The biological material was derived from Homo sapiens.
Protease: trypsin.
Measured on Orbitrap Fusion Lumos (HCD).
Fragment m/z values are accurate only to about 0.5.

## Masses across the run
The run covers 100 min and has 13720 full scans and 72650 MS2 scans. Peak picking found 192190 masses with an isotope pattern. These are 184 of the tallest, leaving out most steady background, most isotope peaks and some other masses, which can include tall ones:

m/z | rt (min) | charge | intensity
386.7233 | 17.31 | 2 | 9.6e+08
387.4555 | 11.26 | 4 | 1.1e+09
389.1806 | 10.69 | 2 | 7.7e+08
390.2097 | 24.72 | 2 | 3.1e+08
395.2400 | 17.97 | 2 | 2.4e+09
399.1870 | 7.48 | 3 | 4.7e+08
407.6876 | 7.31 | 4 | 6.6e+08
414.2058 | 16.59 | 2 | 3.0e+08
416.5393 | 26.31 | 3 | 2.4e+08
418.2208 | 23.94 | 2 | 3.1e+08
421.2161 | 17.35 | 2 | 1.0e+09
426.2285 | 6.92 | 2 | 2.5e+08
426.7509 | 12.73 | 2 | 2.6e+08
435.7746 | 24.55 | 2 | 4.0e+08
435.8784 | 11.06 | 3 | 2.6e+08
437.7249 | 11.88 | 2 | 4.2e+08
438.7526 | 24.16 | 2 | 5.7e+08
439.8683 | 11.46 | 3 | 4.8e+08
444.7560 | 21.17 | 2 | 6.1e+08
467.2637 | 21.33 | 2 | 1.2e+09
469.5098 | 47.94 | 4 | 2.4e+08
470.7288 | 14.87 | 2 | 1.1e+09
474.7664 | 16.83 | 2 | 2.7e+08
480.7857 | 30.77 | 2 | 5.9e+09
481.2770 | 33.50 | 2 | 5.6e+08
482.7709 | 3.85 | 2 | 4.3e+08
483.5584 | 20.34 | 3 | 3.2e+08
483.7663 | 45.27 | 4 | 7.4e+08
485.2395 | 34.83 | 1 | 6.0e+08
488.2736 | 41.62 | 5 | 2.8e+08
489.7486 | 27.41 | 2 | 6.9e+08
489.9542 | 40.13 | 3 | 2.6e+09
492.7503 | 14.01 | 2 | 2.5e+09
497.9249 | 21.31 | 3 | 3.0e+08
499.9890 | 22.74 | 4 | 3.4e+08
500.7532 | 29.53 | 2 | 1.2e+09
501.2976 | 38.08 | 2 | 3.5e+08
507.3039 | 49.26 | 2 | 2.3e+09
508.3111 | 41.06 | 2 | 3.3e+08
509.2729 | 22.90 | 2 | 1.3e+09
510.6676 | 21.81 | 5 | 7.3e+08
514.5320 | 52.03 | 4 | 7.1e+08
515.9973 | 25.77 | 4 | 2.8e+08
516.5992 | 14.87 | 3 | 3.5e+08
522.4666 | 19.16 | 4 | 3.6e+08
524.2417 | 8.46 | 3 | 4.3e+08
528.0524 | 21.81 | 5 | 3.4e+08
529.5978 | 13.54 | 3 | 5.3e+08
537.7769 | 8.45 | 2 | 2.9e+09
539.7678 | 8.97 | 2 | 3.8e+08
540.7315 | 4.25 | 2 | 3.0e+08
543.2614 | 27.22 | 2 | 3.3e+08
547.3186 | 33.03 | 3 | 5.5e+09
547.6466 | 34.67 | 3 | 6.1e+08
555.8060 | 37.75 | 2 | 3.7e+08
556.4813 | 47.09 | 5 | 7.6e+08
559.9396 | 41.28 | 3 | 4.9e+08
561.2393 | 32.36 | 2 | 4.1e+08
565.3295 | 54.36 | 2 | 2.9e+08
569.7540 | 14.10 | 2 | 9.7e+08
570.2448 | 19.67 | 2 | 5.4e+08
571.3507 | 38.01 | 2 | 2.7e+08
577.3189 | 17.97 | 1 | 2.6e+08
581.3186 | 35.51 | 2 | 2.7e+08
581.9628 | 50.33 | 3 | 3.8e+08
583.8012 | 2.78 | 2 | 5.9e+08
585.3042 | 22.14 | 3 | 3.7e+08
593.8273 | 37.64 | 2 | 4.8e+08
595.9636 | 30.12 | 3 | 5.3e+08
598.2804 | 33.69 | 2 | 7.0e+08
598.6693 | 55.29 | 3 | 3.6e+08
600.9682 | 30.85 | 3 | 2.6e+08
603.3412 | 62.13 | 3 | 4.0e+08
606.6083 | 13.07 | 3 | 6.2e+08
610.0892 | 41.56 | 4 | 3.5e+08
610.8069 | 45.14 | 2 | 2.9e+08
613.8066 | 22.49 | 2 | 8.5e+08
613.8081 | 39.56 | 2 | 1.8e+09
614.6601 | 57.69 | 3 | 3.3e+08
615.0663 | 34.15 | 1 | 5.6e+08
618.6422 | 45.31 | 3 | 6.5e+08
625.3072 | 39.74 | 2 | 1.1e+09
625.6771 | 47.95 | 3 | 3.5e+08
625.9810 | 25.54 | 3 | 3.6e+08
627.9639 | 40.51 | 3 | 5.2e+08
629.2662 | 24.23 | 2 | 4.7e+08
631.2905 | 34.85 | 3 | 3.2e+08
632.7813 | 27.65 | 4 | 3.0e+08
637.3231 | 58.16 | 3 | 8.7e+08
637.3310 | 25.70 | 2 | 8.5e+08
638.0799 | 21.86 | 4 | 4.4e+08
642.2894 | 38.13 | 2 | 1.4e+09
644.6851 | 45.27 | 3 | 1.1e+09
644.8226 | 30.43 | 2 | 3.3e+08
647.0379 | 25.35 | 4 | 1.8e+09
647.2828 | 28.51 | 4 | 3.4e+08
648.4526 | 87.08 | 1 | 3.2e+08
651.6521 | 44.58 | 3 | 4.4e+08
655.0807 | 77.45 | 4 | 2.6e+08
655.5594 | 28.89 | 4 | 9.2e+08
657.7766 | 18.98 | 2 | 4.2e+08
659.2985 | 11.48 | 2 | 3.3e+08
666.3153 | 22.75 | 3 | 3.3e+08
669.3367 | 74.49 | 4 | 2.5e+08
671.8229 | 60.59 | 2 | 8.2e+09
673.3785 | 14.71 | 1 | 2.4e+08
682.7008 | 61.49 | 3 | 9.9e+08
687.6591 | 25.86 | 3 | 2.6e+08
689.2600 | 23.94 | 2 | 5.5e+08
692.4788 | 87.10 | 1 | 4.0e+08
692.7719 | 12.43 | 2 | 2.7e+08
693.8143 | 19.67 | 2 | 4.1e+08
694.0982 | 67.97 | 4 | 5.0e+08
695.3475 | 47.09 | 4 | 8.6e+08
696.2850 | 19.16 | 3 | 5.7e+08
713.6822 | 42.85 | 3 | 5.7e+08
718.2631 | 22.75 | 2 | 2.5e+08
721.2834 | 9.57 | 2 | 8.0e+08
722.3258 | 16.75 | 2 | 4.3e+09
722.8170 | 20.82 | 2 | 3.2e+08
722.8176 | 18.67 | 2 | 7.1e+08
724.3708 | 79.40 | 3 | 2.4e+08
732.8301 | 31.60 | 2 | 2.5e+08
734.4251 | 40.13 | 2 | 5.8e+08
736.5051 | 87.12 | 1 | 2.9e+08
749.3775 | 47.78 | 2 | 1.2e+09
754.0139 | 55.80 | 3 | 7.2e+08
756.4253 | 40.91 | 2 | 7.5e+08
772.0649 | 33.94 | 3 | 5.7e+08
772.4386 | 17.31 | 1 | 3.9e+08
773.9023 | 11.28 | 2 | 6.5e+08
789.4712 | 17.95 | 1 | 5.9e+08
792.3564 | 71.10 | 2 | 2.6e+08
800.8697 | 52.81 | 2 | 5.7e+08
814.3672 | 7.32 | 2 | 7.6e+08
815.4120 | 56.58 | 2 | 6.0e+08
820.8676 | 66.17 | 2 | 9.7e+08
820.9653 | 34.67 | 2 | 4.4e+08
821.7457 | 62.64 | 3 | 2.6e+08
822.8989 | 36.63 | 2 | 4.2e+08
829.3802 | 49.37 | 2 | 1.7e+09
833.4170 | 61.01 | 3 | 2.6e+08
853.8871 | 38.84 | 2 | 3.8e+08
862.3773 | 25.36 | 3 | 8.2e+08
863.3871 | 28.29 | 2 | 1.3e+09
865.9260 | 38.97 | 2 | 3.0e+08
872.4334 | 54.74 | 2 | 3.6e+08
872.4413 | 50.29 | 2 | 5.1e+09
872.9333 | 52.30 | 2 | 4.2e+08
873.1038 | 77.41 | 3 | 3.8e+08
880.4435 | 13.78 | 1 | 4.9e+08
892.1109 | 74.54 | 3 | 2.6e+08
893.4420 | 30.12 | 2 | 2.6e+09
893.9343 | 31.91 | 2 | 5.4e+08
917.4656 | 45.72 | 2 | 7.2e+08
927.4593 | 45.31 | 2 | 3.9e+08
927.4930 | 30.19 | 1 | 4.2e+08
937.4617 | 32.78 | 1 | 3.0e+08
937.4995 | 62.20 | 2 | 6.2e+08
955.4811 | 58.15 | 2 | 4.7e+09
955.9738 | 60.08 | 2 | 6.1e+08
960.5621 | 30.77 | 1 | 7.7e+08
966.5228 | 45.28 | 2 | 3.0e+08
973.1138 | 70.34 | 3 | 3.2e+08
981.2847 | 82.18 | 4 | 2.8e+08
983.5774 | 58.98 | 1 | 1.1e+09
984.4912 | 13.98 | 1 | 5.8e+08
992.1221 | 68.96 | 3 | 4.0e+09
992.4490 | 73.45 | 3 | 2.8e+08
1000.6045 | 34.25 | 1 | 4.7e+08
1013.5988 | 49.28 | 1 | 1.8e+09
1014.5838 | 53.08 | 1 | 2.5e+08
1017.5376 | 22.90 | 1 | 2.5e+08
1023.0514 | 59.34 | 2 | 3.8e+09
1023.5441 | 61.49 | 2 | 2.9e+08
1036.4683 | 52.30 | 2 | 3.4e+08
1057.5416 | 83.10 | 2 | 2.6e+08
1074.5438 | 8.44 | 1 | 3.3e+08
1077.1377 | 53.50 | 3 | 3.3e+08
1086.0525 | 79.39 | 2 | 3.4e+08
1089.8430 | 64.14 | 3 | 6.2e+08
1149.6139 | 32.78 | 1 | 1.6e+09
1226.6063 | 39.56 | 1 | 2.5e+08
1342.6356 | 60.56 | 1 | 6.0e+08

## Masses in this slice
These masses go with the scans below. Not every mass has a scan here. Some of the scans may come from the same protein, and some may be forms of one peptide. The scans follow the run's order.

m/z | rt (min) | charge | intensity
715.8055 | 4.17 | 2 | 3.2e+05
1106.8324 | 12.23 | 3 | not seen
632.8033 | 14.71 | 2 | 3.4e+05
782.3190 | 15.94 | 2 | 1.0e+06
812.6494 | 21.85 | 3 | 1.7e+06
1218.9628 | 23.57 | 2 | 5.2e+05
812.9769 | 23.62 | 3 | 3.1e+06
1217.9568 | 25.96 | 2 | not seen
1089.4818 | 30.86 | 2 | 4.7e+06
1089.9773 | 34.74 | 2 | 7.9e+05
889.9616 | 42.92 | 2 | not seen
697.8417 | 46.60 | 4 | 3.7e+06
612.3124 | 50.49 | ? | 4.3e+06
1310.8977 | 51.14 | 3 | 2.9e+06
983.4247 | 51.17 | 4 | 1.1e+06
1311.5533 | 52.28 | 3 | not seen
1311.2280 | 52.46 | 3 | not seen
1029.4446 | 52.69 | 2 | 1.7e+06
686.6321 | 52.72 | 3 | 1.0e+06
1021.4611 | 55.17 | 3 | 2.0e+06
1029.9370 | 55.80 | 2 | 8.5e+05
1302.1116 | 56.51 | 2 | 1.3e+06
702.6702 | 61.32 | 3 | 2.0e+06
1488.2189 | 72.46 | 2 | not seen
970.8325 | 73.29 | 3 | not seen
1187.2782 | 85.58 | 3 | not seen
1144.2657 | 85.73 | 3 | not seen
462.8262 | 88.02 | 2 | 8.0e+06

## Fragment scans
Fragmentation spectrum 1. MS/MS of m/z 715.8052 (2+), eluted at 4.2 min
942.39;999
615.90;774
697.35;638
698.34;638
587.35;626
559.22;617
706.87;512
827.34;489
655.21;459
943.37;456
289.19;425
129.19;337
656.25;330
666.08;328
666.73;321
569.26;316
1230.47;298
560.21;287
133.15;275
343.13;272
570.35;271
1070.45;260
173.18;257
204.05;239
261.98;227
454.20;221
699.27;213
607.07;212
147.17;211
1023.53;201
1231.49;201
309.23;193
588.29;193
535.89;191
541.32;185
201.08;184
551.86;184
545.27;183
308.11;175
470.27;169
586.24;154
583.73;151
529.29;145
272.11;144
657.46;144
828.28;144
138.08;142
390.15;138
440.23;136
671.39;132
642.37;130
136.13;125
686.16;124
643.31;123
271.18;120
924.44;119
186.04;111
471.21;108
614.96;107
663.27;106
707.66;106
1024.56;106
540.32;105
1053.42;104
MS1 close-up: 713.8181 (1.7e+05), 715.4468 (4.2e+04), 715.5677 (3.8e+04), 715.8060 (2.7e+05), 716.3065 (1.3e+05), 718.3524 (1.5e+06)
Candidate peptides:
#1 VTC(cam)KN(deam)GQGN(deam)C(cam)YK (65%)
#2 VTC(cam)KN(deam)GQ(deam)GNC(cam)YK (15%)
#3 VTC(cam)KNGQ(deam)GN(deam)C(cam)YK (10%)
Source protein: Ribonuclease pancreatic (RNASE1, P07998)
Labelled peaks, assuming the first: 129.19 -> y1-H2O; 136.13 -> Y immonium; 147.17 -> y1; 173.18 -> a2; 201.08 -> b2; 343.13 -> b3-H2O; 470.27 -> y3; 535.89 -> y9++; 586.24 -> b5-H2O; 587.35 -> b5-NH3; 588.29 -> b5-NH3 isotope; 615.90 -> y10++; 642.37 -> y5; 666.08 -> y11++; 706.87 -> parent-H2O++; 827.34 -> y7; 942.39 -> y8; 943.37 -> y8 isotope; 1053.42 -> y9-NH3; 1070.45 -> y9; 1230.47 -> y10; 1231.49 -> y10 isotope

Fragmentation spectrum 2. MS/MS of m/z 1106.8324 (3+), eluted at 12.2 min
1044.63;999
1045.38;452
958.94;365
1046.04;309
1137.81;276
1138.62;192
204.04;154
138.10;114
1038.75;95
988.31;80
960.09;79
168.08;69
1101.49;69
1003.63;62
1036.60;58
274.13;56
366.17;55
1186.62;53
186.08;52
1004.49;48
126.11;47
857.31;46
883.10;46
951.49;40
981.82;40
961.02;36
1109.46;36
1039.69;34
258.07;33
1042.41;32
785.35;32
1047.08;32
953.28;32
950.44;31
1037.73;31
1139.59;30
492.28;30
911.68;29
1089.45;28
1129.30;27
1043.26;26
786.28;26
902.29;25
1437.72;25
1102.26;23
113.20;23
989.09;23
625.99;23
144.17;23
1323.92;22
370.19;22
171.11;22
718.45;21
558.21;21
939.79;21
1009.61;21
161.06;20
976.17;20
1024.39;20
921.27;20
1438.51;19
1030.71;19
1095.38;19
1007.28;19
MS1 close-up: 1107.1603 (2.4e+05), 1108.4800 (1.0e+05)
Candidate peptides:
#1 GM(ox)P(ox)GSPGGP(ox)GSDGKP(ox)GPP(ox)GSQGESGRP(ox)GPP(ox)GPSGPR (25%)
#2 GMP(ox)GSP(ox)GGP(ox)GSDGKP(ox)GPP(ox)GSQGESGRP(ox)GPPGPSGP(ox)R (5%)
#3 something unlisted (70%)
Source protein: Collagen alpha-1(III) chain (COL3A1, P02461), if the peptide is right
Labelled peaks, assuming the first: 625.99 -> y13++; 911.68 -> y19++; 950.44 -> y10; 1038.75 -> y34+++; 1044.63 -> y22++; 1137.81 -> y24++

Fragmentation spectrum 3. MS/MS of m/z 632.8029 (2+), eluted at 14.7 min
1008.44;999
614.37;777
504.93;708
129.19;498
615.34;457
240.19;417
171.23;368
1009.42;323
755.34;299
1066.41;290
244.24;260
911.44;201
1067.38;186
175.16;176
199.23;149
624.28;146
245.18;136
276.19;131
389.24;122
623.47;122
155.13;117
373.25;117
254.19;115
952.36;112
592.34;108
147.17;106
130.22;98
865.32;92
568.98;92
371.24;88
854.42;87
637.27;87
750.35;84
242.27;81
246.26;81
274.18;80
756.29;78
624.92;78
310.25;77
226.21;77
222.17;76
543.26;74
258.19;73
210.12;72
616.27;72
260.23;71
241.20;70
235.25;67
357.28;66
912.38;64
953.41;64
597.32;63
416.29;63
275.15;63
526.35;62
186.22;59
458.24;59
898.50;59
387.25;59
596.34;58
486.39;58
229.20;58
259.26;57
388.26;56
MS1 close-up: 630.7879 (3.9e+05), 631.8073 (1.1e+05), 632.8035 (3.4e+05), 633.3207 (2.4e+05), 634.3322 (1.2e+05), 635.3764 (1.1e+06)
Candidate peptides:
#1 VVNSDISCHYK (90%)
Source protein: Peptidyl-glycine alpha-amidating monooxygenase (PAM, P19021)
Labelled peaks: 129.19 -> y1-H2O; 147.17 -> y1; 171.23 -> a2; 199.23 -> b2; 310.25 -> y2; 637.27 -> y5; 750.35 -> y6; 865.32 -> y7; 952.36 -> y8; 953.41 -> y8 isotope; 1066.41 -> y9; 1067.38 -> y9 isotope

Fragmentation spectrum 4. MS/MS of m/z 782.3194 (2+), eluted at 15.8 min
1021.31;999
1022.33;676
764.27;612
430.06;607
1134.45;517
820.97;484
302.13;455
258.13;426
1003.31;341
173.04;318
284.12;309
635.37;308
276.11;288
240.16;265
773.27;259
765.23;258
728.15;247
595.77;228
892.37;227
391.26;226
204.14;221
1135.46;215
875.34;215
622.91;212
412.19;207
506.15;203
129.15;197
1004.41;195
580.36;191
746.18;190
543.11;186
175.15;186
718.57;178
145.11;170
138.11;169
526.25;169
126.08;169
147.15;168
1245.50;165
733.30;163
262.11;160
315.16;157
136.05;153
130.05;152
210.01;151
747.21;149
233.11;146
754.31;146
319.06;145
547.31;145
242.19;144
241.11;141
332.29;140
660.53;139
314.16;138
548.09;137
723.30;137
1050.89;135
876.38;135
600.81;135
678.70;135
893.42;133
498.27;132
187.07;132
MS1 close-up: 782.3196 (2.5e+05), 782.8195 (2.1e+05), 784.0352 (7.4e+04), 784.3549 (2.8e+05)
Candidate peptides:
#1 DGEQIEQEEDDEK (99%)
Source protein: Neural cell adhesion molecule 1 (NCAM1, P13591)
Labelled peaks: 129.15 -> y1-H2O; 145.11 -> a2; 147.15 -> y1; 173.04 -> b2; 258.13 -> y2-H2O; 276.11 -> y2; 284.12 -> b3-H2O; 302.13 -> b3; 391.26 -> y3; 412.19 -> b4-H2O; 430.06 -> b4; 506.15 -> y4; 526.25 -> b5-NH3; 543.11 -> b5; 635.37 -> y5; 764.27 -> y6; 765.23 -> y6 isotope; 773.27 -> parent-H2O++; 875.34 -> y7-NH3; 876.38 -> y7-NH3 isotope; 892.37 -> y7; 893.42 -> y7 isotope; 1021.31 -> y8; 1022.33 -> y8 isotope; 1134.45 -> y9; 1135.46 -> y9 isotope; 1245.50 -> y10-NH3

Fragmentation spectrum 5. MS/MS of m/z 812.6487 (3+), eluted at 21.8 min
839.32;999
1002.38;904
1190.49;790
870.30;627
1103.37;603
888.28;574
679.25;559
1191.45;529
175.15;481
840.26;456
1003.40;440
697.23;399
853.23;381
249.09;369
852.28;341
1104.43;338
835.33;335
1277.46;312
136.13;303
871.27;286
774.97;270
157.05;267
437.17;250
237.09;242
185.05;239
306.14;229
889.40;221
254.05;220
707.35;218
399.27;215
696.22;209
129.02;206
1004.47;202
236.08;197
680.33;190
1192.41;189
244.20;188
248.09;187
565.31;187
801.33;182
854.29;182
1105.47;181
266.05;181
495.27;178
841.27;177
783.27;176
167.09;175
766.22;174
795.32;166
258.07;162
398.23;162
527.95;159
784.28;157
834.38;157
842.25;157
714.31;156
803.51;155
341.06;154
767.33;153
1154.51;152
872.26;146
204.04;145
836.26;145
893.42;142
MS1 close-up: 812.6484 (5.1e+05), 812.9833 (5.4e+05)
Candidate peptides:
#1 QHMDSDSSPSSSSTYC(cam)NQMMR (99%)
Source protein: Ribonuclease pancreatic (RNASE1, P07998)
Labelled peaks: 136.13 -> Y immonium; 157.05 -> y1-H2O; 175.15 -> y1; 248.09 -> b2-H2O; 249.09 -> b2-NH3; 266.05 -> b2; 306.14 -> y2; 437.17 -> y3; 565.31 -> y4; 679.25 -> y5; 680.33 -> y5 isotope; 696.22 -> b6-H2O; 697.23 -> b6-NH3; 714.31 -> b6; 774.97 -> y13++; 783.27 -> b7-H2O; 801.33 -> b7; 839.32 -> y6; 840.26 -> y6 isotope; 870.30 -> b8-H2O or b16-H2O++; 888.28 -> b8; 889.40 -> b8 isotope; 1002.38 -> y7; 1003.40 -> y7 isotope; 1103.37 -> y8; 1104.43 -> y8 isotope; 1154.51 -> y20++; 1190.49 -> y9; 1191.45 -> y9 isotope; 1277.46 -> y10

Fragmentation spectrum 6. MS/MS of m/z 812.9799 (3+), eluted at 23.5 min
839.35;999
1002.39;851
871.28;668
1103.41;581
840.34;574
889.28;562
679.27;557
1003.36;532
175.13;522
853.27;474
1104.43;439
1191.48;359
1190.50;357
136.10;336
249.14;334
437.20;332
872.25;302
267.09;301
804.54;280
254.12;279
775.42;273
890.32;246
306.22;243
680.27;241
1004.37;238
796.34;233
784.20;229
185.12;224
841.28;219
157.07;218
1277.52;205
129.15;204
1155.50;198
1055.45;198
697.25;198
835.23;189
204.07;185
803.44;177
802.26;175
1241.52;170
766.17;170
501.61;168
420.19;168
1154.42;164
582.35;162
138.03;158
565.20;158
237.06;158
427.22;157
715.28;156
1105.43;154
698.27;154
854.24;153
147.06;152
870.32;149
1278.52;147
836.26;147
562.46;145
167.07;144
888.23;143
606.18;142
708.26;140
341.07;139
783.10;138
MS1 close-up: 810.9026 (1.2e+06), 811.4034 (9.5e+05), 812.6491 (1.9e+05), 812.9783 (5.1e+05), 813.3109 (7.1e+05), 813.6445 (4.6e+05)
Against scan 5, the neutral mass is about 0.99 Da heavier. Shared peaks include that scan's y4, y5, y6, y7, y8, y9, y10 and y20++.
Candidate peptides:
#1 Q(deam)HMDSDSSPSSSSTYC(cam)NQMMR (90%)
#2 QHMDSDSSPSSSSTYC(cam)NQMMR isolated at M+1 (5%)
Source protein: Ribonuclease pancreatic (RNASE1, P07998)
Labelled peaks, assuming the first: 136.10 -> Y immonium; 157.07 -> y1-H2O; 175.13 -> y1; 249.14 -> b2-H2O; 267.09 -> b2; 306.22 -> y2; 420.19 -> y3-NH3 or y6++; 437.20 -> y3; 565.20 -> y4; 679.27 -> y5; 680.27 -> y5 isotope; 697.25 -> b6-H2O; 715.28 -> b6; 784.20 -> b7-H2O; 802.26 -> b7; 839.35 -> y6; 840.34 -> y6 isotope; 889.28 -> b8; 890.32 -> b8 isotope; 1002.39 -> y7; 1003.36 -> y7 isotope; 1103.41 -> y8; 1104.43 -> y8 isotope; 1154.42 -> y20++; 1190.50 -> y9; 1277.52 -> y10; 1278.52 -> y10 isotope

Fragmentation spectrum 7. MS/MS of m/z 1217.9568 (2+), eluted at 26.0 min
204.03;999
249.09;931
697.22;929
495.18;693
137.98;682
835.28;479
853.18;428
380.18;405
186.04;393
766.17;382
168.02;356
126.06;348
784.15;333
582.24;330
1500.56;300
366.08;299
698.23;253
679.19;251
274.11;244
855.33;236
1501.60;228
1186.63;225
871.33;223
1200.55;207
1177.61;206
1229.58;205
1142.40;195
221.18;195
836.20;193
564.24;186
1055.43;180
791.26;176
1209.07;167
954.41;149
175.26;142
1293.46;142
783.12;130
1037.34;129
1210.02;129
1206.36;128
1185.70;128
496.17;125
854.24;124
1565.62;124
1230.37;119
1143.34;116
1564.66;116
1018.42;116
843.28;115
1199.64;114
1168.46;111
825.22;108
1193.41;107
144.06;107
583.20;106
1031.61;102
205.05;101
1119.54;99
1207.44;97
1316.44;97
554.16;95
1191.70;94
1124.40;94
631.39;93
Candidate peptides:
#1 (pyro)-QHMDSDSSPSSSSTYC(cam)NQM(ox)MR (55%)
#2 (pyro)-QHMDSDSSPSSSSTYC(cam)NQMM(ox)R (45%)
Source protein: Ribonuclease pancreatic (RNASE1, P07998)
Labelled peaks, assuming the first: 175.26 -> y1; 221.18 -> a2; 249.09 -> b2; 380.18 -> b3; 495.18 -> b4; 496.17 -> b4 isotope; 554.16 -> a5; 564.24 -> b5-H2O or y4-NH3; 582.24 -> b5; 583.20 -> b5 isotope; 679.19 -> b6-H2O; 697.22 -> b6; 698.23 -> b6 isotope; 766.17 -> b7-H2O; 784.15 -> b7; 843.28 -> a8; 855.33 -> y6; 871.33 -> b8; 1018.42 -> y7; 1037.34 -> b10-H2O; 1055.43 -> b10; 1119.54 -> y8; 1124.40 -> b11-H2O; 1142.40 -> b11; 1143.34 -> b11 isotope; 1206.36 -> y9; 1207.44 -> y9 isotope; 1209.07 -> parent-H2O++; 1229.58 -> b12; 1293.46 -> y10; 1316.44 -> b13; 1564.66 -> y13; 1565.62 -> y13 isotope

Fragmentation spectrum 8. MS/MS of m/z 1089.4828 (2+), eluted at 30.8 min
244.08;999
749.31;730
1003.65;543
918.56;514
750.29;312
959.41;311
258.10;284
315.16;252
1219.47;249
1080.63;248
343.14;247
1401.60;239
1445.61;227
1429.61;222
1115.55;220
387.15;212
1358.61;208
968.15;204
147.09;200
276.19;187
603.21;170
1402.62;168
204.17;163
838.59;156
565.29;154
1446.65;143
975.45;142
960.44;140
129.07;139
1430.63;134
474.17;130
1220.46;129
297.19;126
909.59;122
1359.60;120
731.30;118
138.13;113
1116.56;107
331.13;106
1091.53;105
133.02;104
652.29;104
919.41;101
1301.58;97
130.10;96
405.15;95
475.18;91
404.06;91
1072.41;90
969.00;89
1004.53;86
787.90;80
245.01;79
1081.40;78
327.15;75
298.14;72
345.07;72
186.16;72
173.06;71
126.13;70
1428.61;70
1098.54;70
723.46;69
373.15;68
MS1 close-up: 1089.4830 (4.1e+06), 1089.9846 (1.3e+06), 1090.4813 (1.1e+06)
Candidate peptides:
#1 GDAVC(cam)TESGWRPLPSC(cam)EEK (99%)
Source protein: Complement factor H (CFH, P08603)
Labelled peaks: 129.07 -> y1-H2O; 147.09 -> y1; 173.06 -> b2; 244.08 -> b3; 258.10 -> y2-H2O; 276.19 -> y2; 315.16 -> a4; 343.14 -> b4; 387.15 -> y3-H2O; 405.15 -> y3; 565.29 -> y4; 652.29 -> y5; 723.46 -> y12++; 731.30 -> y6-H2O; 749.31 -> y6; 750.29 -> y6 isotope; 787.90 -> y13++; 838.59 -> y14++; 918.56 -> y15++; 959.41 -> y8; 960.44 -> y8 isotope; 968.15 -> y16++; 1003.65 -> y17++; 1080.63 -> parent-H2O++; 1098.54 -> y9-NH3; 1115.55 -> y9; 1116.56 -> y9 isotope; 1219.47 -> b11; 1220.46 -> b11 isotope; 1301.58 -> y10; 1358.61 -> y11; 1359.60 -> y11 isotope; 1401.60 -> a13; 1428.61 -> y12-NH3; 1429.61 -> b13; 1430.63 -> b13 isotope; 1445.61 -> y12; 1446.65 -> y12 isotope

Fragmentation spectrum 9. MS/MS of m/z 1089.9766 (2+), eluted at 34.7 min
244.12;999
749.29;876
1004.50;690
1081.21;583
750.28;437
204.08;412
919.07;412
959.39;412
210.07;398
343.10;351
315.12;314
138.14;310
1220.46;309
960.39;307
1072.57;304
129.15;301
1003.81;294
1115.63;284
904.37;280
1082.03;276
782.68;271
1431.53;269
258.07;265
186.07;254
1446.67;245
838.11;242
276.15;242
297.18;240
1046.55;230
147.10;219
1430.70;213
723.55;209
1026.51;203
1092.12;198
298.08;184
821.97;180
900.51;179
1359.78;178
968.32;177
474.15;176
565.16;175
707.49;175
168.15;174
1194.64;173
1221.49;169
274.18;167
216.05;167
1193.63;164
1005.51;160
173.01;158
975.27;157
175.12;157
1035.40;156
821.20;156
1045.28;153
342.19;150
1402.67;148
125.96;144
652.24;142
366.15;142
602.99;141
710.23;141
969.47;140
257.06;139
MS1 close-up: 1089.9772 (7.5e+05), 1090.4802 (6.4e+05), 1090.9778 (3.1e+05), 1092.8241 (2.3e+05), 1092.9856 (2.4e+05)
Candidate peptides: no peptide assigned

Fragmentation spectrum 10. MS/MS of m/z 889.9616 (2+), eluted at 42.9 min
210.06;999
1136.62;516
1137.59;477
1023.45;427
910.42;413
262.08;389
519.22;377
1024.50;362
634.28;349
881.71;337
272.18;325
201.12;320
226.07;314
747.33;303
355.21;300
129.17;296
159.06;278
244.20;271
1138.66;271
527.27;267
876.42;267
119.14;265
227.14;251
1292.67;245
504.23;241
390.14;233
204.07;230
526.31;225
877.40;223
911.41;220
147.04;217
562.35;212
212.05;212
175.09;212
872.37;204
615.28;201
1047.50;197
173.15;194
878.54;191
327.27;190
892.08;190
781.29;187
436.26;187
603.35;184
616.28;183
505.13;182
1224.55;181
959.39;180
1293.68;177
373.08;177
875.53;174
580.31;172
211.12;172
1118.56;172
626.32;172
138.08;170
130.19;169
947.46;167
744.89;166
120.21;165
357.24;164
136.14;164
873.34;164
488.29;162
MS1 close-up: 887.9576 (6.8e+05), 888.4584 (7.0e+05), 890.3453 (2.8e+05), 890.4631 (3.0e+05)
Candidate peptides:
#1 EAATNGVLLYLDKEDK (99%)
Source protein: Cerebellin-4 (CBLN4, Q9NTU7)
Labelled peaks: 129.17 -> y1-H2O; 136.14 -> Y immonium; 147.04 -> y1; 173.15 -> a2; 201.12 -> b2; 244.20 -> a3 or y2-H2O; 262.08 -> y2; 272.18 -> b3; 355.21 -> b4-H2O; 373.08 -> b4; 519.22 -> y4; 527.27 -> b6-NH3; 615.28 -> a7; 626.32 -> b7-NH3; 634.28 -> y5; 747.33 -> y6; 910.42 -> y7; 911.41 -> y7 isotope; 1023.45 -> y8; 1118.56 -> y9-H2O; 1136.62 -> y9; 1292.67 -> y11; 1293.68 -> y11 isotope

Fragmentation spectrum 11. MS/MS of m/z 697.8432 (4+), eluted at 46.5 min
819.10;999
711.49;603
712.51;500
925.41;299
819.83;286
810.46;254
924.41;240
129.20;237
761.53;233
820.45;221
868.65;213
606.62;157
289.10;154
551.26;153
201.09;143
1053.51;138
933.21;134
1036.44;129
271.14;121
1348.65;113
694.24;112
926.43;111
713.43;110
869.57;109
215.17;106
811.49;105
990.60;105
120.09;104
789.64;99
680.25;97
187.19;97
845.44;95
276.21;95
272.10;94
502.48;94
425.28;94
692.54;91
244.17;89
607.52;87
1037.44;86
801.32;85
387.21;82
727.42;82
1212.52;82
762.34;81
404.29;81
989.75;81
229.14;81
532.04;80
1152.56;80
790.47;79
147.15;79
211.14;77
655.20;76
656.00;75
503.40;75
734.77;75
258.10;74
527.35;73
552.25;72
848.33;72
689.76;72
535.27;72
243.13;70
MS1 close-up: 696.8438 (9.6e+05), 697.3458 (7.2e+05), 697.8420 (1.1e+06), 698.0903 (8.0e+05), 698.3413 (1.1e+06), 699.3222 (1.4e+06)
Candidate peptides:
#1 C(cam)KPVNTFVHEPLVDVQ(deam)NVC(cam)FQEK (55%)
#2 C(cam)KPVNTFVHEPLVDVQN(deam)VC(cam)FQEK (35%)
#3 C(cam)KPVNTFVHEPLVDVQNVC(cam)FQ(deam)EK (5%)
Source protein: Ribonuclease pancreatic (RNASE1, P07998)
Labelled peaks, assuming the first: 120.09 -> F immonium; 129.20 -> y1-H2O; 147.15 -> y1; 243.13 -> b4++; 258.10 -> y2-H2O; 271.14 -> b2-H2O; 276.21 -> y2; 289.10 -> b2; 387.21 -> y3-NH3; 404.29 -> y3; 527.35 -> y8++; 551.26 -> y4; 552.25 -> y4 isotope; 655.20 -> b11++; 711.49 -> y5; 761.53 -> b13++; 810.46 -> y6; 811.49 -> y6 isotope; 819.10 -> b14++; 868.65 -> b15++; 924.41 -> y7; 933.21 -> b16++; 1053.51 -> y8; 1212.52 -> b10; 1348.65 -> y11-H2O

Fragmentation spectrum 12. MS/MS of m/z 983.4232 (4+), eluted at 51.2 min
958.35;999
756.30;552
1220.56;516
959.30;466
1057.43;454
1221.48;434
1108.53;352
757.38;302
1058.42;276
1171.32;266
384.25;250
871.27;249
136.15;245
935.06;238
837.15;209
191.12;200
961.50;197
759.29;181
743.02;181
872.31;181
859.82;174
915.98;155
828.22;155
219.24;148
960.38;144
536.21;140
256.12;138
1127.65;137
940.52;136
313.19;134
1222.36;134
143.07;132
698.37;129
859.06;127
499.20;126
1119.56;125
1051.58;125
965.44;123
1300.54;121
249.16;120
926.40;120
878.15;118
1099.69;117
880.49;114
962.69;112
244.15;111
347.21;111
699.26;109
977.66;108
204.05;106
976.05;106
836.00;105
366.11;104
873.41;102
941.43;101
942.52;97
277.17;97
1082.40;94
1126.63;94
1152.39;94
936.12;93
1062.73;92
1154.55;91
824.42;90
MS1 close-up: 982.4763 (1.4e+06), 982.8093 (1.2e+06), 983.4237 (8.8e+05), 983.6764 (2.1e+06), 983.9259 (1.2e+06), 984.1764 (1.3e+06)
Candidate peptides:
#1 SMQPGSDQNHFC(cam)QPTDVAVDPGTGAIYVSDGYC(cam)NSR (90%)
Source protein: Peptidyl-glycine alpha-amidating monooxygenase (PAM, P19021)
Labelled peaks: 136.15 -> Y immonium; 191.12 -> a2; 244.15 -> y2-H2O; 347.21 -> b3; 536.21 -> y4; 699.26 -> y5; 756.30 -> y6; 757.38 -> y6 isotope; 759.29 -> b13++; 859.06 -> y16++; 871.27 -> y7; 915.98 -> b16++; 958.35 -> y8; 959.30 -> y8 isotope; 965.44 -> b17++; 1057.43 -> y9; 1058.42 -> y9 isotope; 1082.40 -> b10; 1108.53 -> y21++; 1220.56 -> y10; 1221.48 -> y10 isotope

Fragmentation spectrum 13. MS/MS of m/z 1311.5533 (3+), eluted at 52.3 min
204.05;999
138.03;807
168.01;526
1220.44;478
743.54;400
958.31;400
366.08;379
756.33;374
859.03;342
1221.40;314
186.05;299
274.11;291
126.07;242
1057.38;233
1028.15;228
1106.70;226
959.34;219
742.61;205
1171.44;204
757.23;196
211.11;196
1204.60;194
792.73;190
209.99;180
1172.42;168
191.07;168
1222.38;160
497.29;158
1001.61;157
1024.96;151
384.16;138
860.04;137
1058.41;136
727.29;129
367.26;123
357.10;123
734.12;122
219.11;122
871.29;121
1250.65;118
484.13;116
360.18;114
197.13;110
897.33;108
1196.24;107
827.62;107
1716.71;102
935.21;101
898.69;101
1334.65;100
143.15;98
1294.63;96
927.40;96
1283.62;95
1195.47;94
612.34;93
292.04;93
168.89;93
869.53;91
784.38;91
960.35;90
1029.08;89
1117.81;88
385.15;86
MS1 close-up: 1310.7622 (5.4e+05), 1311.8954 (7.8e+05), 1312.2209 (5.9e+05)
Candidate peptides:
#1 SMQ(deam)PGSDQNHFC(cam)Q(deam)PTDVAVDPGTGAIYVSDGYC(cam)NSR (20%)
#2 SMQ(deam)PGSDQ(deam)NHFC(cam)QPTDVAVDPGTGAIYVSDGYC(cam)NSR (20%)
#3 SMQ(deam)PGSDQN(deam)HFC(cam)QPTDVAVDPGTGAIYVSDGYC(cam)NSR (15%)
#4 SMQ(deam)PGSDQNHFC(cam)QPTDVAVDPGTGAIYVSDGYC(cam)NSR isolated at M+1 (10%)
#5 something unlisted (35%)
Source protein: Peptidyl-glycine alpha-amidating monooxygenase (PAM, P19021), if the peptide is right
Labelled peaks, assuming the first: 191.07 -> a2; 219.11 -> b2; 484.13 -> b5-H2O; 756.33 -> y6; 757.23 -> y6 isotope; 859.03 -> y16++; 871.29 -> y7; 958.31 -> y8; 959.34 -> y8 isotope; 1001.61 -> y19++; 1057.38 -> y9; 1058.41 -> y9 isotope; 1220.44 -> y10; 1221.40 -> y10 isotope; 1716.71 -> y16

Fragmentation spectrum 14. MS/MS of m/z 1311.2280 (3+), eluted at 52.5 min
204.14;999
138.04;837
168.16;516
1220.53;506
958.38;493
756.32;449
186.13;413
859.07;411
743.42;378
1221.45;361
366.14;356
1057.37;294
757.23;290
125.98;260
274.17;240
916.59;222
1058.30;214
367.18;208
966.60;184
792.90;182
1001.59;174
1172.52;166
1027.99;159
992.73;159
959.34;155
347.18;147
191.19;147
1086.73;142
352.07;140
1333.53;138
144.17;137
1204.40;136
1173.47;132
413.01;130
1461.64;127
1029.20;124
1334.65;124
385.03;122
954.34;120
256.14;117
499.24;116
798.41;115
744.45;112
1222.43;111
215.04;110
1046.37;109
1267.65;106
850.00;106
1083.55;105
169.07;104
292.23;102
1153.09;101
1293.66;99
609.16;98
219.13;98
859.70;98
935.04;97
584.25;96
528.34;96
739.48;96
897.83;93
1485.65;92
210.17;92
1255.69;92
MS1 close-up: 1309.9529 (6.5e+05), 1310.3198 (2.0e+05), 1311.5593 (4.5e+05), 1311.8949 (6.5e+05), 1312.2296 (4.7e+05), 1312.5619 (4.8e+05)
Candidate peptides:
#1 SMQPGSDQNHFC(cam)QPTDVAVDPGTGAIYVSDGYC(cam)NSR isolated at M+1 (55%)
#2 SMQPGSDQ(deam)NHFC(cam)QPTDVAVDPGTGAIYVSDGYC(cam)NSR (15%)
#3 SMQPGSDQN(deam)HFC(cam)QPTDVAVDPGTGAIYVSDGYC(cam)NSR (15%)
#4 SMQPGSDQNHFC(cam)Q(deam)PTDVAVDPGTGAIYVSDGYC(cam)NSR (5%)
#5 something unlisted (10%)
Source protein: Peptidyl-glycine alpha-amidating monooxygenase (PAM, P19021)
Labelled peaks, assuming the first: 191.19 -> a2; 219.13 -> b2; 347.18 -> b3; 756.32 -> y6; 958.38 -> y8; 959.34 -> y8 isotope; 1001.59 -> y19++; 1057.37 -> y9; 1058.30 -> y9 isotope; 1220.53 -> y10; 1221.45 -> y10 isotope; 1333.53 -> y11; 1334.65 -> y11 isotope; 1461.64 -> y13

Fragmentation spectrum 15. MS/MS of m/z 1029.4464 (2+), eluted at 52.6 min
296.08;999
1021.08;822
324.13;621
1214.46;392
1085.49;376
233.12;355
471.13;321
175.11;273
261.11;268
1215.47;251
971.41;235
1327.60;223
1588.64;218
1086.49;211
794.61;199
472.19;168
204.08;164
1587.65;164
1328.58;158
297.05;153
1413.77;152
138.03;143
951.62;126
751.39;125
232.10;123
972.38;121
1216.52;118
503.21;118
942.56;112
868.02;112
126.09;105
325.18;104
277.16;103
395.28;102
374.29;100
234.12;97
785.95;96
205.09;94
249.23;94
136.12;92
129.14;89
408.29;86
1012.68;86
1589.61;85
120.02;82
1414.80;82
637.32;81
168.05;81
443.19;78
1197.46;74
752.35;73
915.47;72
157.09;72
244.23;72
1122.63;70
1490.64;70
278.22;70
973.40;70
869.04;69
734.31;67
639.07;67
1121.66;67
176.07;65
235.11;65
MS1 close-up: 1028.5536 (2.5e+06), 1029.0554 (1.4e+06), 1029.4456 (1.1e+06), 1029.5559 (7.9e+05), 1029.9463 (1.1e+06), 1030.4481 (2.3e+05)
Candidate peptides:
#1 C(cam)YFPYLENGYNQNYGR (99%)
Source protein: Complement factor H (CFH, P08603) (or a close relative)
Labelled peaks: 120.02 -> F immonium; 136.12 -> Y immonium; 157.09 -> y1-H2O; 175.11 -> y1; 232.10 -> y2; 296.08 -> a2; 324.13 -> b2; 395.28 -> y3; 443.19 -> a3; 471.13 -> b3; 637.32 -> y5; 734.31 -> y6-NH3; 751.39 -> y6; 752.35 -> y6 isotope; 794.61 -> y13++; 868.02 -> y14++; 971.41 -> y8; 972.38 -> y8 isotope; 973.40 -> b7; 1085.49 -> y9; 1086.49 -> y9 isotope; 1197.46 -> y10-NH3; 1214.46 -> y10; 1215.47 -> y10 isotope; 1327.60 -> y11; 1328.58 -> y11 isotope; 1490.64 -> y12; 1587.65 -> y13

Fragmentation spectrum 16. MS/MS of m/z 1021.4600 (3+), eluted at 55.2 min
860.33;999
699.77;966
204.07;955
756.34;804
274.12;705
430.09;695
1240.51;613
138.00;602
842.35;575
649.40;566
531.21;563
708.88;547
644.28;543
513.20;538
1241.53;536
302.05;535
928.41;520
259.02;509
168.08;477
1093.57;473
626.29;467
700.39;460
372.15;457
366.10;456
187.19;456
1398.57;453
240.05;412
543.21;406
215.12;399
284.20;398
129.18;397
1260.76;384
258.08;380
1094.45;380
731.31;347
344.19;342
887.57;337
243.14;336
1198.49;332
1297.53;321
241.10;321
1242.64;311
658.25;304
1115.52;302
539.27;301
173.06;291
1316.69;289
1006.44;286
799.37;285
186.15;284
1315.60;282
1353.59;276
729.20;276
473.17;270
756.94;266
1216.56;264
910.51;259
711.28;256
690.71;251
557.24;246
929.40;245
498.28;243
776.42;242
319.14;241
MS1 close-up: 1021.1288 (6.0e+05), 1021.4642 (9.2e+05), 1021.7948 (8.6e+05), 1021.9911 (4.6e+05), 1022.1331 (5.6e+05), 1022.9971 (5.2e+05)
Candidate peptides:
#1 DGEQIEQEEDDEKYIFSDDSSQLTIK isolated at M+1 (90%)
Source protein: Neural cell adhesion molecule 1 (NCAM1, P13591)
Labelled peaks: 173.06 -> b2; 274.12 -> a3; 302.05 -> b3; 430.09 -> b4; 543.21 -> b5; 776.42 -> y7; 887.57 -> y15++; 1006.44 -> y9; 1093.57 -> y10; 1094.45 -> y10 isotope; 1240.51 -> y11; 1241.53 -> y11 isotope; 1316.69 -> y22++; 1353.59 -> y12

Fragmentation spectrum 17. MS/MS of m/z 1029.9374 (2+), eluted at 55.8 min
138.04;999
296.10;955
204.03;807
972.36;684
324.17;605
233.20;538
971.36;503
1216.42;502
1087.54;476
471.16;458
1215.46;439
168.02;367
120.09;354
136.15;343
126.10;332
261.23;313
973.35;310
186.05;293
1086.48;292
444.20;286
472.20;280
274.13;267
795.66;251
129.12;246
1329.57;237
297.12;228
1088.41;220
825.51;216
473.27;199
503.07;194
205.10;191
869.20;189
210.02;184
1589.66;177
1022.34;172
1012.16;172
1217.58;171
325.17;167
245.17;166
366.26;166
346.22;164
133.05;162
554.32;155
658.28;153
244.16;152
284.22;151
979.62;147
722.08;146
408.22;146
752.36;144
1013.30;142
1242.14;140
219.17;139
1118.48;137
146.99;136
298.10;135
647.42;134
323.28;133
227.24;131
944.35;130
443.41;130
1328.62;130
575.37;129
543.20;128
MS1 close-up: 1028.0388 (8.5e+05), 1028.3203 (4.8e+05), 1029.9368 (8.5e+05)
Candidate peptides:
#1 C(cam)YFPYLENGYNQ(deam)NYGR (25%)
#2 C(cam)YFPYLEN(deam)GYNQNYGR (20%)
#3 C(cam)YFPYLENGYN(deam)QNYGR (20%)
#4 C(cam)YFPYLENGYNQN(deam)YGR (15%)
#5 something unlisted (20%)
Source protein: Complement factor H (CFH, P08603) (or a close relative), if the peptide is right
Labelled peaks, assuming the first: 120.09 -> F immonium; 133.05 -> a1; 136.15 -> Y immonium; 296.10 -> a2; 324.17 -> b2; 471.16 -> b3; 752.36 -> y6; 972.36 -> y8; 1086.48 -> y9; 1087.54 -> b8; 1088.41 -> b8 isotope; 1215.46 -> y10; 1328.62 -> y11

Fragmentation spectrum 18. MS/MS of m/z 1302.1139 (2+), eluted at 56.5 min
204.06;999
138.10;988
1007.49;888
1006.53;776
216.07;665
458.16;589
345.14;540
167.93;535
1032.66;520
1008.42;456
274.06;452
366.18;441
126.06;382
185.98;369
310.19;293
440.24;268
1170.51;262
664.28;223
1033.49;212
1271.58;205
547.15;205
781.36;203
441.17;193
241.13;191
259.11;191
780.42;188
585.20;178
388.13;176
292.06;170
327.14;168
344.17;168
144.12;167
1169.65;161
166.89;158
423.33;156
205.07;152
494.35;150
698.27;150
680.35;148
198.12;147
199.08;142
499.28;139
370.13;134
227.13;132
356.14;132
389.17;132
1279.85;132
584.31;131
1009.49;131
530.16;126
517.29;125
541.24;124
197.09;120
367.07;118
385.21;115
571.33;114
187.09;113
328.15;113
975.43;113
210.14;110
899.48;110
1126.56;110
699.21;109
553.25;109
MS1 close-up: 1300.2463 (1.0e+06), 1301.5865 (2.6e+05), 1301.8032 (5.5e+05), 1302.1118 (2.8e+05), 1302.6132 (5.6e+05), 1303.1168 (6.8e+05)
Candidate peptides:
#1 NTEILTGSWSDQTYPEGTQ(deam)AIYK (70%)
#2 NTEILTGSWSDQ(deam)TYPEGTQAIYK (10%)
#3 NTEILTGSWSDQTYPEGTQAIYK isolated at M+1 (5%)
Source protein: Complement factor H (CFH, P08603)
Labelled peaks, assuming the first: 198.12 -> b2-H2O; 216.07 -> b2; 292.06 -> y2-H2O; 310.19 -> y2; 327.14 -> b3-H2O; 345.14 -> b3; 423.33 -> y3; 440.24 -> b4-H2O; 458.16 -> b4; 494.35 -> y4; 553.25 -> b5-H2O; 571.33 -> b5; 781.36 -> y7; 1007.49 -> y9; 1008.42 -> y9 isotope; 1170.51 -> y10; 1271.58 -> y11

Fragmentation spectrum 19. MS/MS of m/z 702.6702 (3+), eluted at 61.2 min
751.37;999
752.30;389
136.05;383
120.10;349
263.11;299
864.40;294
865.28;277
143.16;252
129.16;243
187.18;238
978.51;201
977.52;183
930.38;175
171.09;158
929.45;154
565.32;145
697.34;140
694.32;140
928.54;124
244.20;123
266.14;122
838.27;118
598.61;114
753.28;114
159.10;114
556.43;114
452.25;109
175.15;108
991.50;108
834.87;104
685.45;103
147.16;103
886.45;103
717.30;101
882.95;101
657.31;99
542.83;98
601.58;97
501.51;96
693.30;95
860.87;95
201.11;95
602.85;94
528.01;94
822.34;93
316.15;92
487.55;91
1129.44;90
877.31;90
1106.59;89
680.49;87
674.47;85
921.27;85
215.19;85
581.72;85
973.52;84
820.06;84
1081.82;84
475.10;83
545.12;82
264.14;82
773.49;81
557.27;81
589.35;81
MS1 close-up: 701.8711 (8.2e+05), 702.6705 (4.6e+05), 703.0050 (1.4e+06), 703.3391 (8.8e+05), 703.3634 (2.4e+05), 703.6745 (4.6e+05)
Candidate peptides:
#1 AVYTCNEGYQLLGEINYR (99%)
Source protein: Complement factor H (CFH, P08603)
Labelled peaks: 136.05 -> Y immonium; 143.16 -> a2; 171.09 -> b2; 175.15 -> y1; 316.15 -> b3-H2O; 452.25 -> y3; 565.32 -> y4; 694.32 -> y5; 751.37 -> y6; 752.30 -> y6 isotope; 838.27 -> b8; 864.40 -> y7; 977.52 -> y8; 1129.44 -> b10

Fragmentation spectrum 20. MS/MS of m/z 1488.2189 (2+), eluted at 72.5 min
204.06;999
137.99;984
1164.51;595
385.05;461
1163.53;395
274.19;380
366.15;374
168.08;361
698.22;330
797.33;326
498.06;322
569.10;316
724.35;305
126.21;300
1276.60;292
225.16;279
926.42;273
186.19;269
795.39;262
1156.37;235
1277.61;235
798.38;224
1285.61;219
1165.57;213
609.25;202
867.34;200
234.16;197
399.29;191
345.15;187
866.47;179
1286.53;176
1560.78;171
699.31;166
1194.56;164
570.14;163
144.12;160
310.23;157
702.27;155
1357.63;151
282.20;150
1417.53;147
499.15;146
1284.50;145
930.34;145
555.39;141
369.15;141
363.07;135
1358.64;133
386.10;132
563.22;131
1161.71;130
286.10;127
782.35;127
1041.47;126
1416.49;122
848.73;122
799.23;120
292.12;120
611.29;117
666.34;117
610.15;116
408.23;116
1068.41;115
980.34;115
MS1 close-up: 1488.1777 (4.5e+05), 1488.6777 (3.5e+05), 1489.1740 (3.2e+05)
Candidate peptides:
#1 ISVVWNDDSSSTLTIYNAN(deam)IDDAGIYK (35%)
#2 ISVVWNDDSSSTLTIYN(deam)ANIDDAGIYK (35%)
#3 something unlisted (30%)
Source protein: Neural cell adhesion molecule 1 (NCAM1, P13591), if the peptide is right
Labelled peaks, assuming the first: 282.20 -> b3-H2O; 292.12 -> y2-H2O; 310.23 -> y2; 399.29 -> b4; 666.34 -> y6; 797.33 -> b7-NH3; 1194.56 -> y11; 1357.63 -> y12; 1358.64 -> y12 isotope

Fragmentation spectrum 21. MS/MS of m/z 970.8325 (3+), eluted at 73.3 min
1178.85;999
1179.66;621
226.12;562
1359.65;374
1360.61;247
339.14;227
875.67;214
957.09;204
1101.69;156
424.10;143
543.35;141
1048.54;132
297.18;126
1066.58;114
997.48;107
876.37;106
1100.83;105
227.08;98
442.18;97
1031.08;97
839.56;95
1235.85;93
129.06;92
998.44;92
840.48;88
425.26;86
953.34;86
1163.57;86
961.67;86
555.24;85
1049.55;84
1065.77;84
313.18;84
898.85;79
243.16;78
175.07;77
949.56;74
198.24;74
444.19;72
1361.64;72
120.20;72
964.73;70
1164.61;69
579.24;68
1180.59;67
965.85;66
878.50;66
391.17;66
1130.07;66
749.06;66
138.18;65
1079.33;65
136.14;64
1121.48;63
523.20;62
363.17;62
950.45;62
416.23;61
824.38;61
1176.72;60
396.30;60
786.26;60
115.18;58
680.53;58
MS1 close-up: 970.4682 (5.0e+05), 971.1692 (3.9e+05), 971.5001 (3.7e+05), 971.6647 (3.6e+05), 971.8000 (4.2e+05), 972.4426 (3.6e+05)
Candidate peptides:
#1 QSPQ(deam)LPQAFYPVGHPVDVSFGDLLAAR (65%)
#2 Q(deam)SPQLPQAFYPVGHPVDVSFGDLLAAR (25%)
Source protein: Peptidyl-glycine alpha-amidating monooxygenase (PAM, P19021)
Labelled peaks, assuming the first: 136.14 -> Y immonium; 175.07 -> y1; 313.18 -> b3; 424.10 -> b4-H2O; 442.18 -> b4; 543.35 -> y5; 555.24 -> b5; 680.53 -> y13++; 749.06 -> y14++; 875.67 -> y17++; 949.56 -> y9; 957.09 -> y18++; 1048.54 -> y10; 1049.55 -> y10 isotope; 1130.07 -> y21++; 1163.57 -> y11; 1164.61 -> y11 isotope; 1178.85 -> y22++; 1359.65 -> y13; 1360.61 -> y13 isotope

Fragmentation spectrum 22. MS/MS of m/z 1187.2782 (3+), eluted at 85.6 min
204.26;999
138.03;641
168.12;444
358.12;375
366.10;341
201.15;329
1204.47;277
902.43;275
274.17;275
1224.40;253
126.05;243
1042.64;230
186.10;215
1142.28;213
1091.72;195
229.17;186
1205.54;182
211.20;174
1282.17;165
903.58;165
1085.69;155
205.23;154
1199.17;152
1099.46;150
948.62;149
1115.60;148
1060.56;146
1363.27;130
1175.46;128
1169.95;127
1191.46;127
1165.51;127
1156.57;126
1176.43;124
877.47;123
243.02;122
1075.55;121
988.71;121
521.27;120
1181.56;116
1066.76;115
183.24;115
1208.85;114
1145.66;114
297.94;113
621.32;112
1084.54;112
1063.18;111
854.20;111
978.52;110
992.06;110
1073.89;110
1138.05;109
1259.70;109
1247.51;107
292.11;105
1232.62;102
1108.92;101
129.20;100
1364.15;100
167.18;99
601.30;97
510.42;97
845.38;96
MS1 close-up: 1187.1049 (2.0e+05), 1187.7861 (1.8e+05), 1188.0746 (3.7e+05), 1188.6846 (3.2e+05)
Candidate peptides:
#1 SLPLFYIYDSYLTSPEAWAHLLTPNGPHSIR isolated at M+1 (90%)
Source protein: Glycoprotein endo-alpha-1,2-mannosidase-like protein (MANEAL, Q5VSG8)
Labelled peaks: 201.15 -> b2; 297.94 -> b3; 358.12 -> y3-NH3; 877.47 -> y8; 948.62 -> y17++; 978.52 -> y9; 992.06 -> y18++; 1042.64 -> y19++; 1073.89 -> b18++; 1084.54 -> a9; 1091.72 -> y10; 1099.46 -> y20++; 1204.47 -> y11; 1205.54 -> y11 isotope; 1224.40 -> y22++; 1363.27 -> y24++

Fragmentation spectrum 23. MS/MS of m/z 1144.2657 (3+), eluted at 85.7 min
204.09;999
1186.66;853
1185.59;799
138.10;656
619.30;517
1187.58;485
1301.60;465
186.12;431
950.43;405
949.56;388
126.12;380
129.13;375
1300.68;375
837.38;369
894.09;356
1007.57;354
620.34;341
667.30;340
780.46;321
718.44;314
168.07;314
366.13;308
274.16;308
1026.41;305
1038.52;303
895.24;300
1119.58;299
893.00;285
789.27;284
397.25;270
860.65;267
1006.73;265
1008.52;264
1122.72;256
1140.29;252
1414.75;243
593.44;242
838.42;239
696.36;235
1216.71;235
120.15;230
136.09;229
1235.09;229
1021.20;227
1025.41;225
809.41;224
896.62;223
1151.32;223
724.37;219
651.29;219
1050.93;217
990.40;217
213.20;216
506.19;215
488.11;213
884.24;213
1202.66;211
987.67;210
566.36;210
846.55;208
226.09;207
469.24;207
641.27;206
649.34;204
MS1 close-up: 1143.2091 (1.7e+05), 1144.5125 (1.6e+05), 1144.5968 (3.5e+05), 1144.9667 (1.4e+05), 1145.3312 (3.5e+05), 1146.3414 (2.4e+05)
Candidate peptides:
#1 FVYQ(deam)QIGLGPIEEDTILVIDPNNAAVLQSSGK isolated at M+1 (65%)
#2 FVYQQ(deam)IGLGPIEEDTILVIDPNN(deam)AAVLQSSGK (5%)
#3 something unlisted (30%)
Source protein: Peptidyl-glycine alpha-amidating monooxygenase (PAM, P19021), if the peptide is right
Labelled peaks, assuming the first: 120.15 -> F immonium; 129.13 -> y1-H2O; 136.09 -> Y immonium; 186.12 -> y2-H2O; 204.09 -> y2; 274.16 -> y3-NH3; 506.19 -> y5; 593.44 -> y12++; 619.30 -> y6; 649.34 -> b5-H2O; 651.29 -> y13++; 667.30 -> b5; 718.44 -> y7; 780.46 -> b6; 809.41 -> a7; 837.38 -> b7; 838.42 -> b7 isotope; 846.55 -> b15++; 894.09 -> b16-H2O++; 950.43 -> b8 or b17-H2O++; 990.40 -> b9-NH3; 1007.57 -> b9; 1008.52 -> b9 isotope; 1185.59 -> y12; 1300.68 -> y13

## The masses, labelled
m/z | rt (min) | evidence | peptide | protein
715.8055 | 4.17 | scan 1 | VTC(cam)KN(deam)GQGN(deam)C(cam)YK (site uncertain) | RNASE1
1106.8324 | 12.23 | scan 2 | GM(ox)P(ox)GSPGGP(ox)GSDGKP(ox)GPP(ox)GSQGESGRP(ox)GPP(ox)GPSGPR (only a guess) | COL3A1, if the peptide is right
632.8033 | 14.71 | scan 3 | VVNSDISCHYK | PAM
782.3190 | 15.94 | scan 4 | DGEQIEQEEDDEK | NCAM1
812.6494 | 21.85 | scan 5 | QHMDSDSSPSSSSTYC(cam)NQMMR | RNASE1
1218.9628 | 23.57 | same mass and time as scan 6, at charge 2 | Q(deam)HMDSDSSPSSSSTYC(cam)NQMMR | RNASE1
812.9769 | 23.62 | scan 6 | Q(deam)HMDSDSSPSSSSTYC(cam)NQMMR | RNASE1
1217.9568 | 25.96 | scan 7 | (pyro)-QHMDSDSSPSSSSTYC(cam)NQM(ox)MR (site uncertain) | RNASE1
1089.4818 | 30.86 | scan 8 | GDAVC(cam)TESGWRPLPSC(cam)EEK | CFH
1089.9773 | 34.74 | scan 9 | unassigned | -
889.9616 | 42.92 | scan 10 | EAATNGVLLYLDKEDK | CBLN4
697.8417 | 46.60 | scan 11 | C(cam)KPVNTFVHEPLVDVQ(deam)NVC(cam)FQEK (site uncertain) | RNASE1
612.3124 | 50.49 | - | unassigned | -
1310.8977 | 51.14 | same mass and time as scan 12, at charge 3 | SMQPGSDQNHFC(cam)QPTDVAVDPGTGAIYVSDGYC(cam)NSR | PAM
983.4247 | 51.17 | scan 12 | SMQPGSDQNHFC(cam)QPTDVAVDPGTGAIYVSDGYC(cam)NSR | PAM
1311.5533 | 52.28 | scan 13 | SMQ(deam)PGSDQNHFC(cam)Q(deam)PTDVAVDPGTGAIYVSDGYC(cam)NSR (only a guess) | PAM, if the peptide is right
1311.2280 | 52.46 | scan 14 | SMQPGSDQNHFC(cam)QPTDVAVDPGTGAIYVSDGYC(cam)NSR isolated at M+1 (modification uncertain) | PAM
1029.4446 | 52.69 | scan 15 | C(cam)YFPYLENGYNQNYGR | CFH (or a close relative)
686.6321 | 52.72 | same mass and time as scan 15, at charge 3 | C(cam)YFPYLENGYNQNYGR | CFH (or a close relative)
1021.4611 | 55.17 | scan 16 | DGEQIEQEEDDEKYIFSDDSSQLTIK isolated at M+1 | NCAM1
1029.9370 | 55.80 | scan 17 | C(cam)YFPYLENGYNQ(deam)NYGR (only a guess) | CFH (or a close relative), if the peptide is right
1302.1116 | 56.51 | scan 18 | NTEILTGSWSDQTYPEGTQ(deam)AIYK (modification uncertain) | CFH
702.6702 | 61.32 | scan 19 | AVYTCNEGYQLLGEINYR | CFH
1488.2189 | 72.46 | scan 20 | ISVVWNDDSSSTLTIYNAN(deam)IDDAGIYK (only a guess) | NCAM1, if the peptide is right
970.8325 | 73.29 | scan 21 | QSPQ(deam)LPQAFYPVGHPVDVSFGDLLAAR (site uncertain) | PAM
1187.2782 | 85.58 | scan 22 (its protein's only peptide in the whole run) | SLPLFYIYDSYLTSPEAWAHLLTPNGPHSIR isolated at M+1 | MANEAL (rests on one peptide)
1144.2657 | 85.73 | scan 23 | FVYQ(deam)QIGLGPIEEDTILVIDPNNAAVLQSSGK isolated at M+1 (uncertain) | PAM, if the peptide is right
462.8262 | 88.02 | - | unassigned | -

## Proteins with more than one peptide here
- Scans 1, 5, 6, 7 and 11: 3 peptides of Ribonuclease pancreatic (RNASE1, P07998). These scans cover residues 39-59 and 68-102 of its 156 residues.
- Scans 3, 12, 14 and 21: 3 peptides of Peptidyl-glycine alpha-amidating monooxygenase (PAM, P19021). These scans cover residues 215-225, 261-287 and 620-655 of its 973 residues. Scans 13 and 23 may belong here too.
- Scans 4 and 16: 2 peptides of Neural cell adhesion molecule 1 (NCAM1, P13591). These scans cover residues 250-275 of its 858 residues. Scan 20 may belong here too.
- Scans 8, 15, 18 and 19: 4 peptides of Complement factor H (CFH, P08603). These scans cover residues 29-51, 110-127, 247-265 and 389-404 of its 1231 residues. 1 of the peptides could also come from a close relative. Scan 17 may belong here too.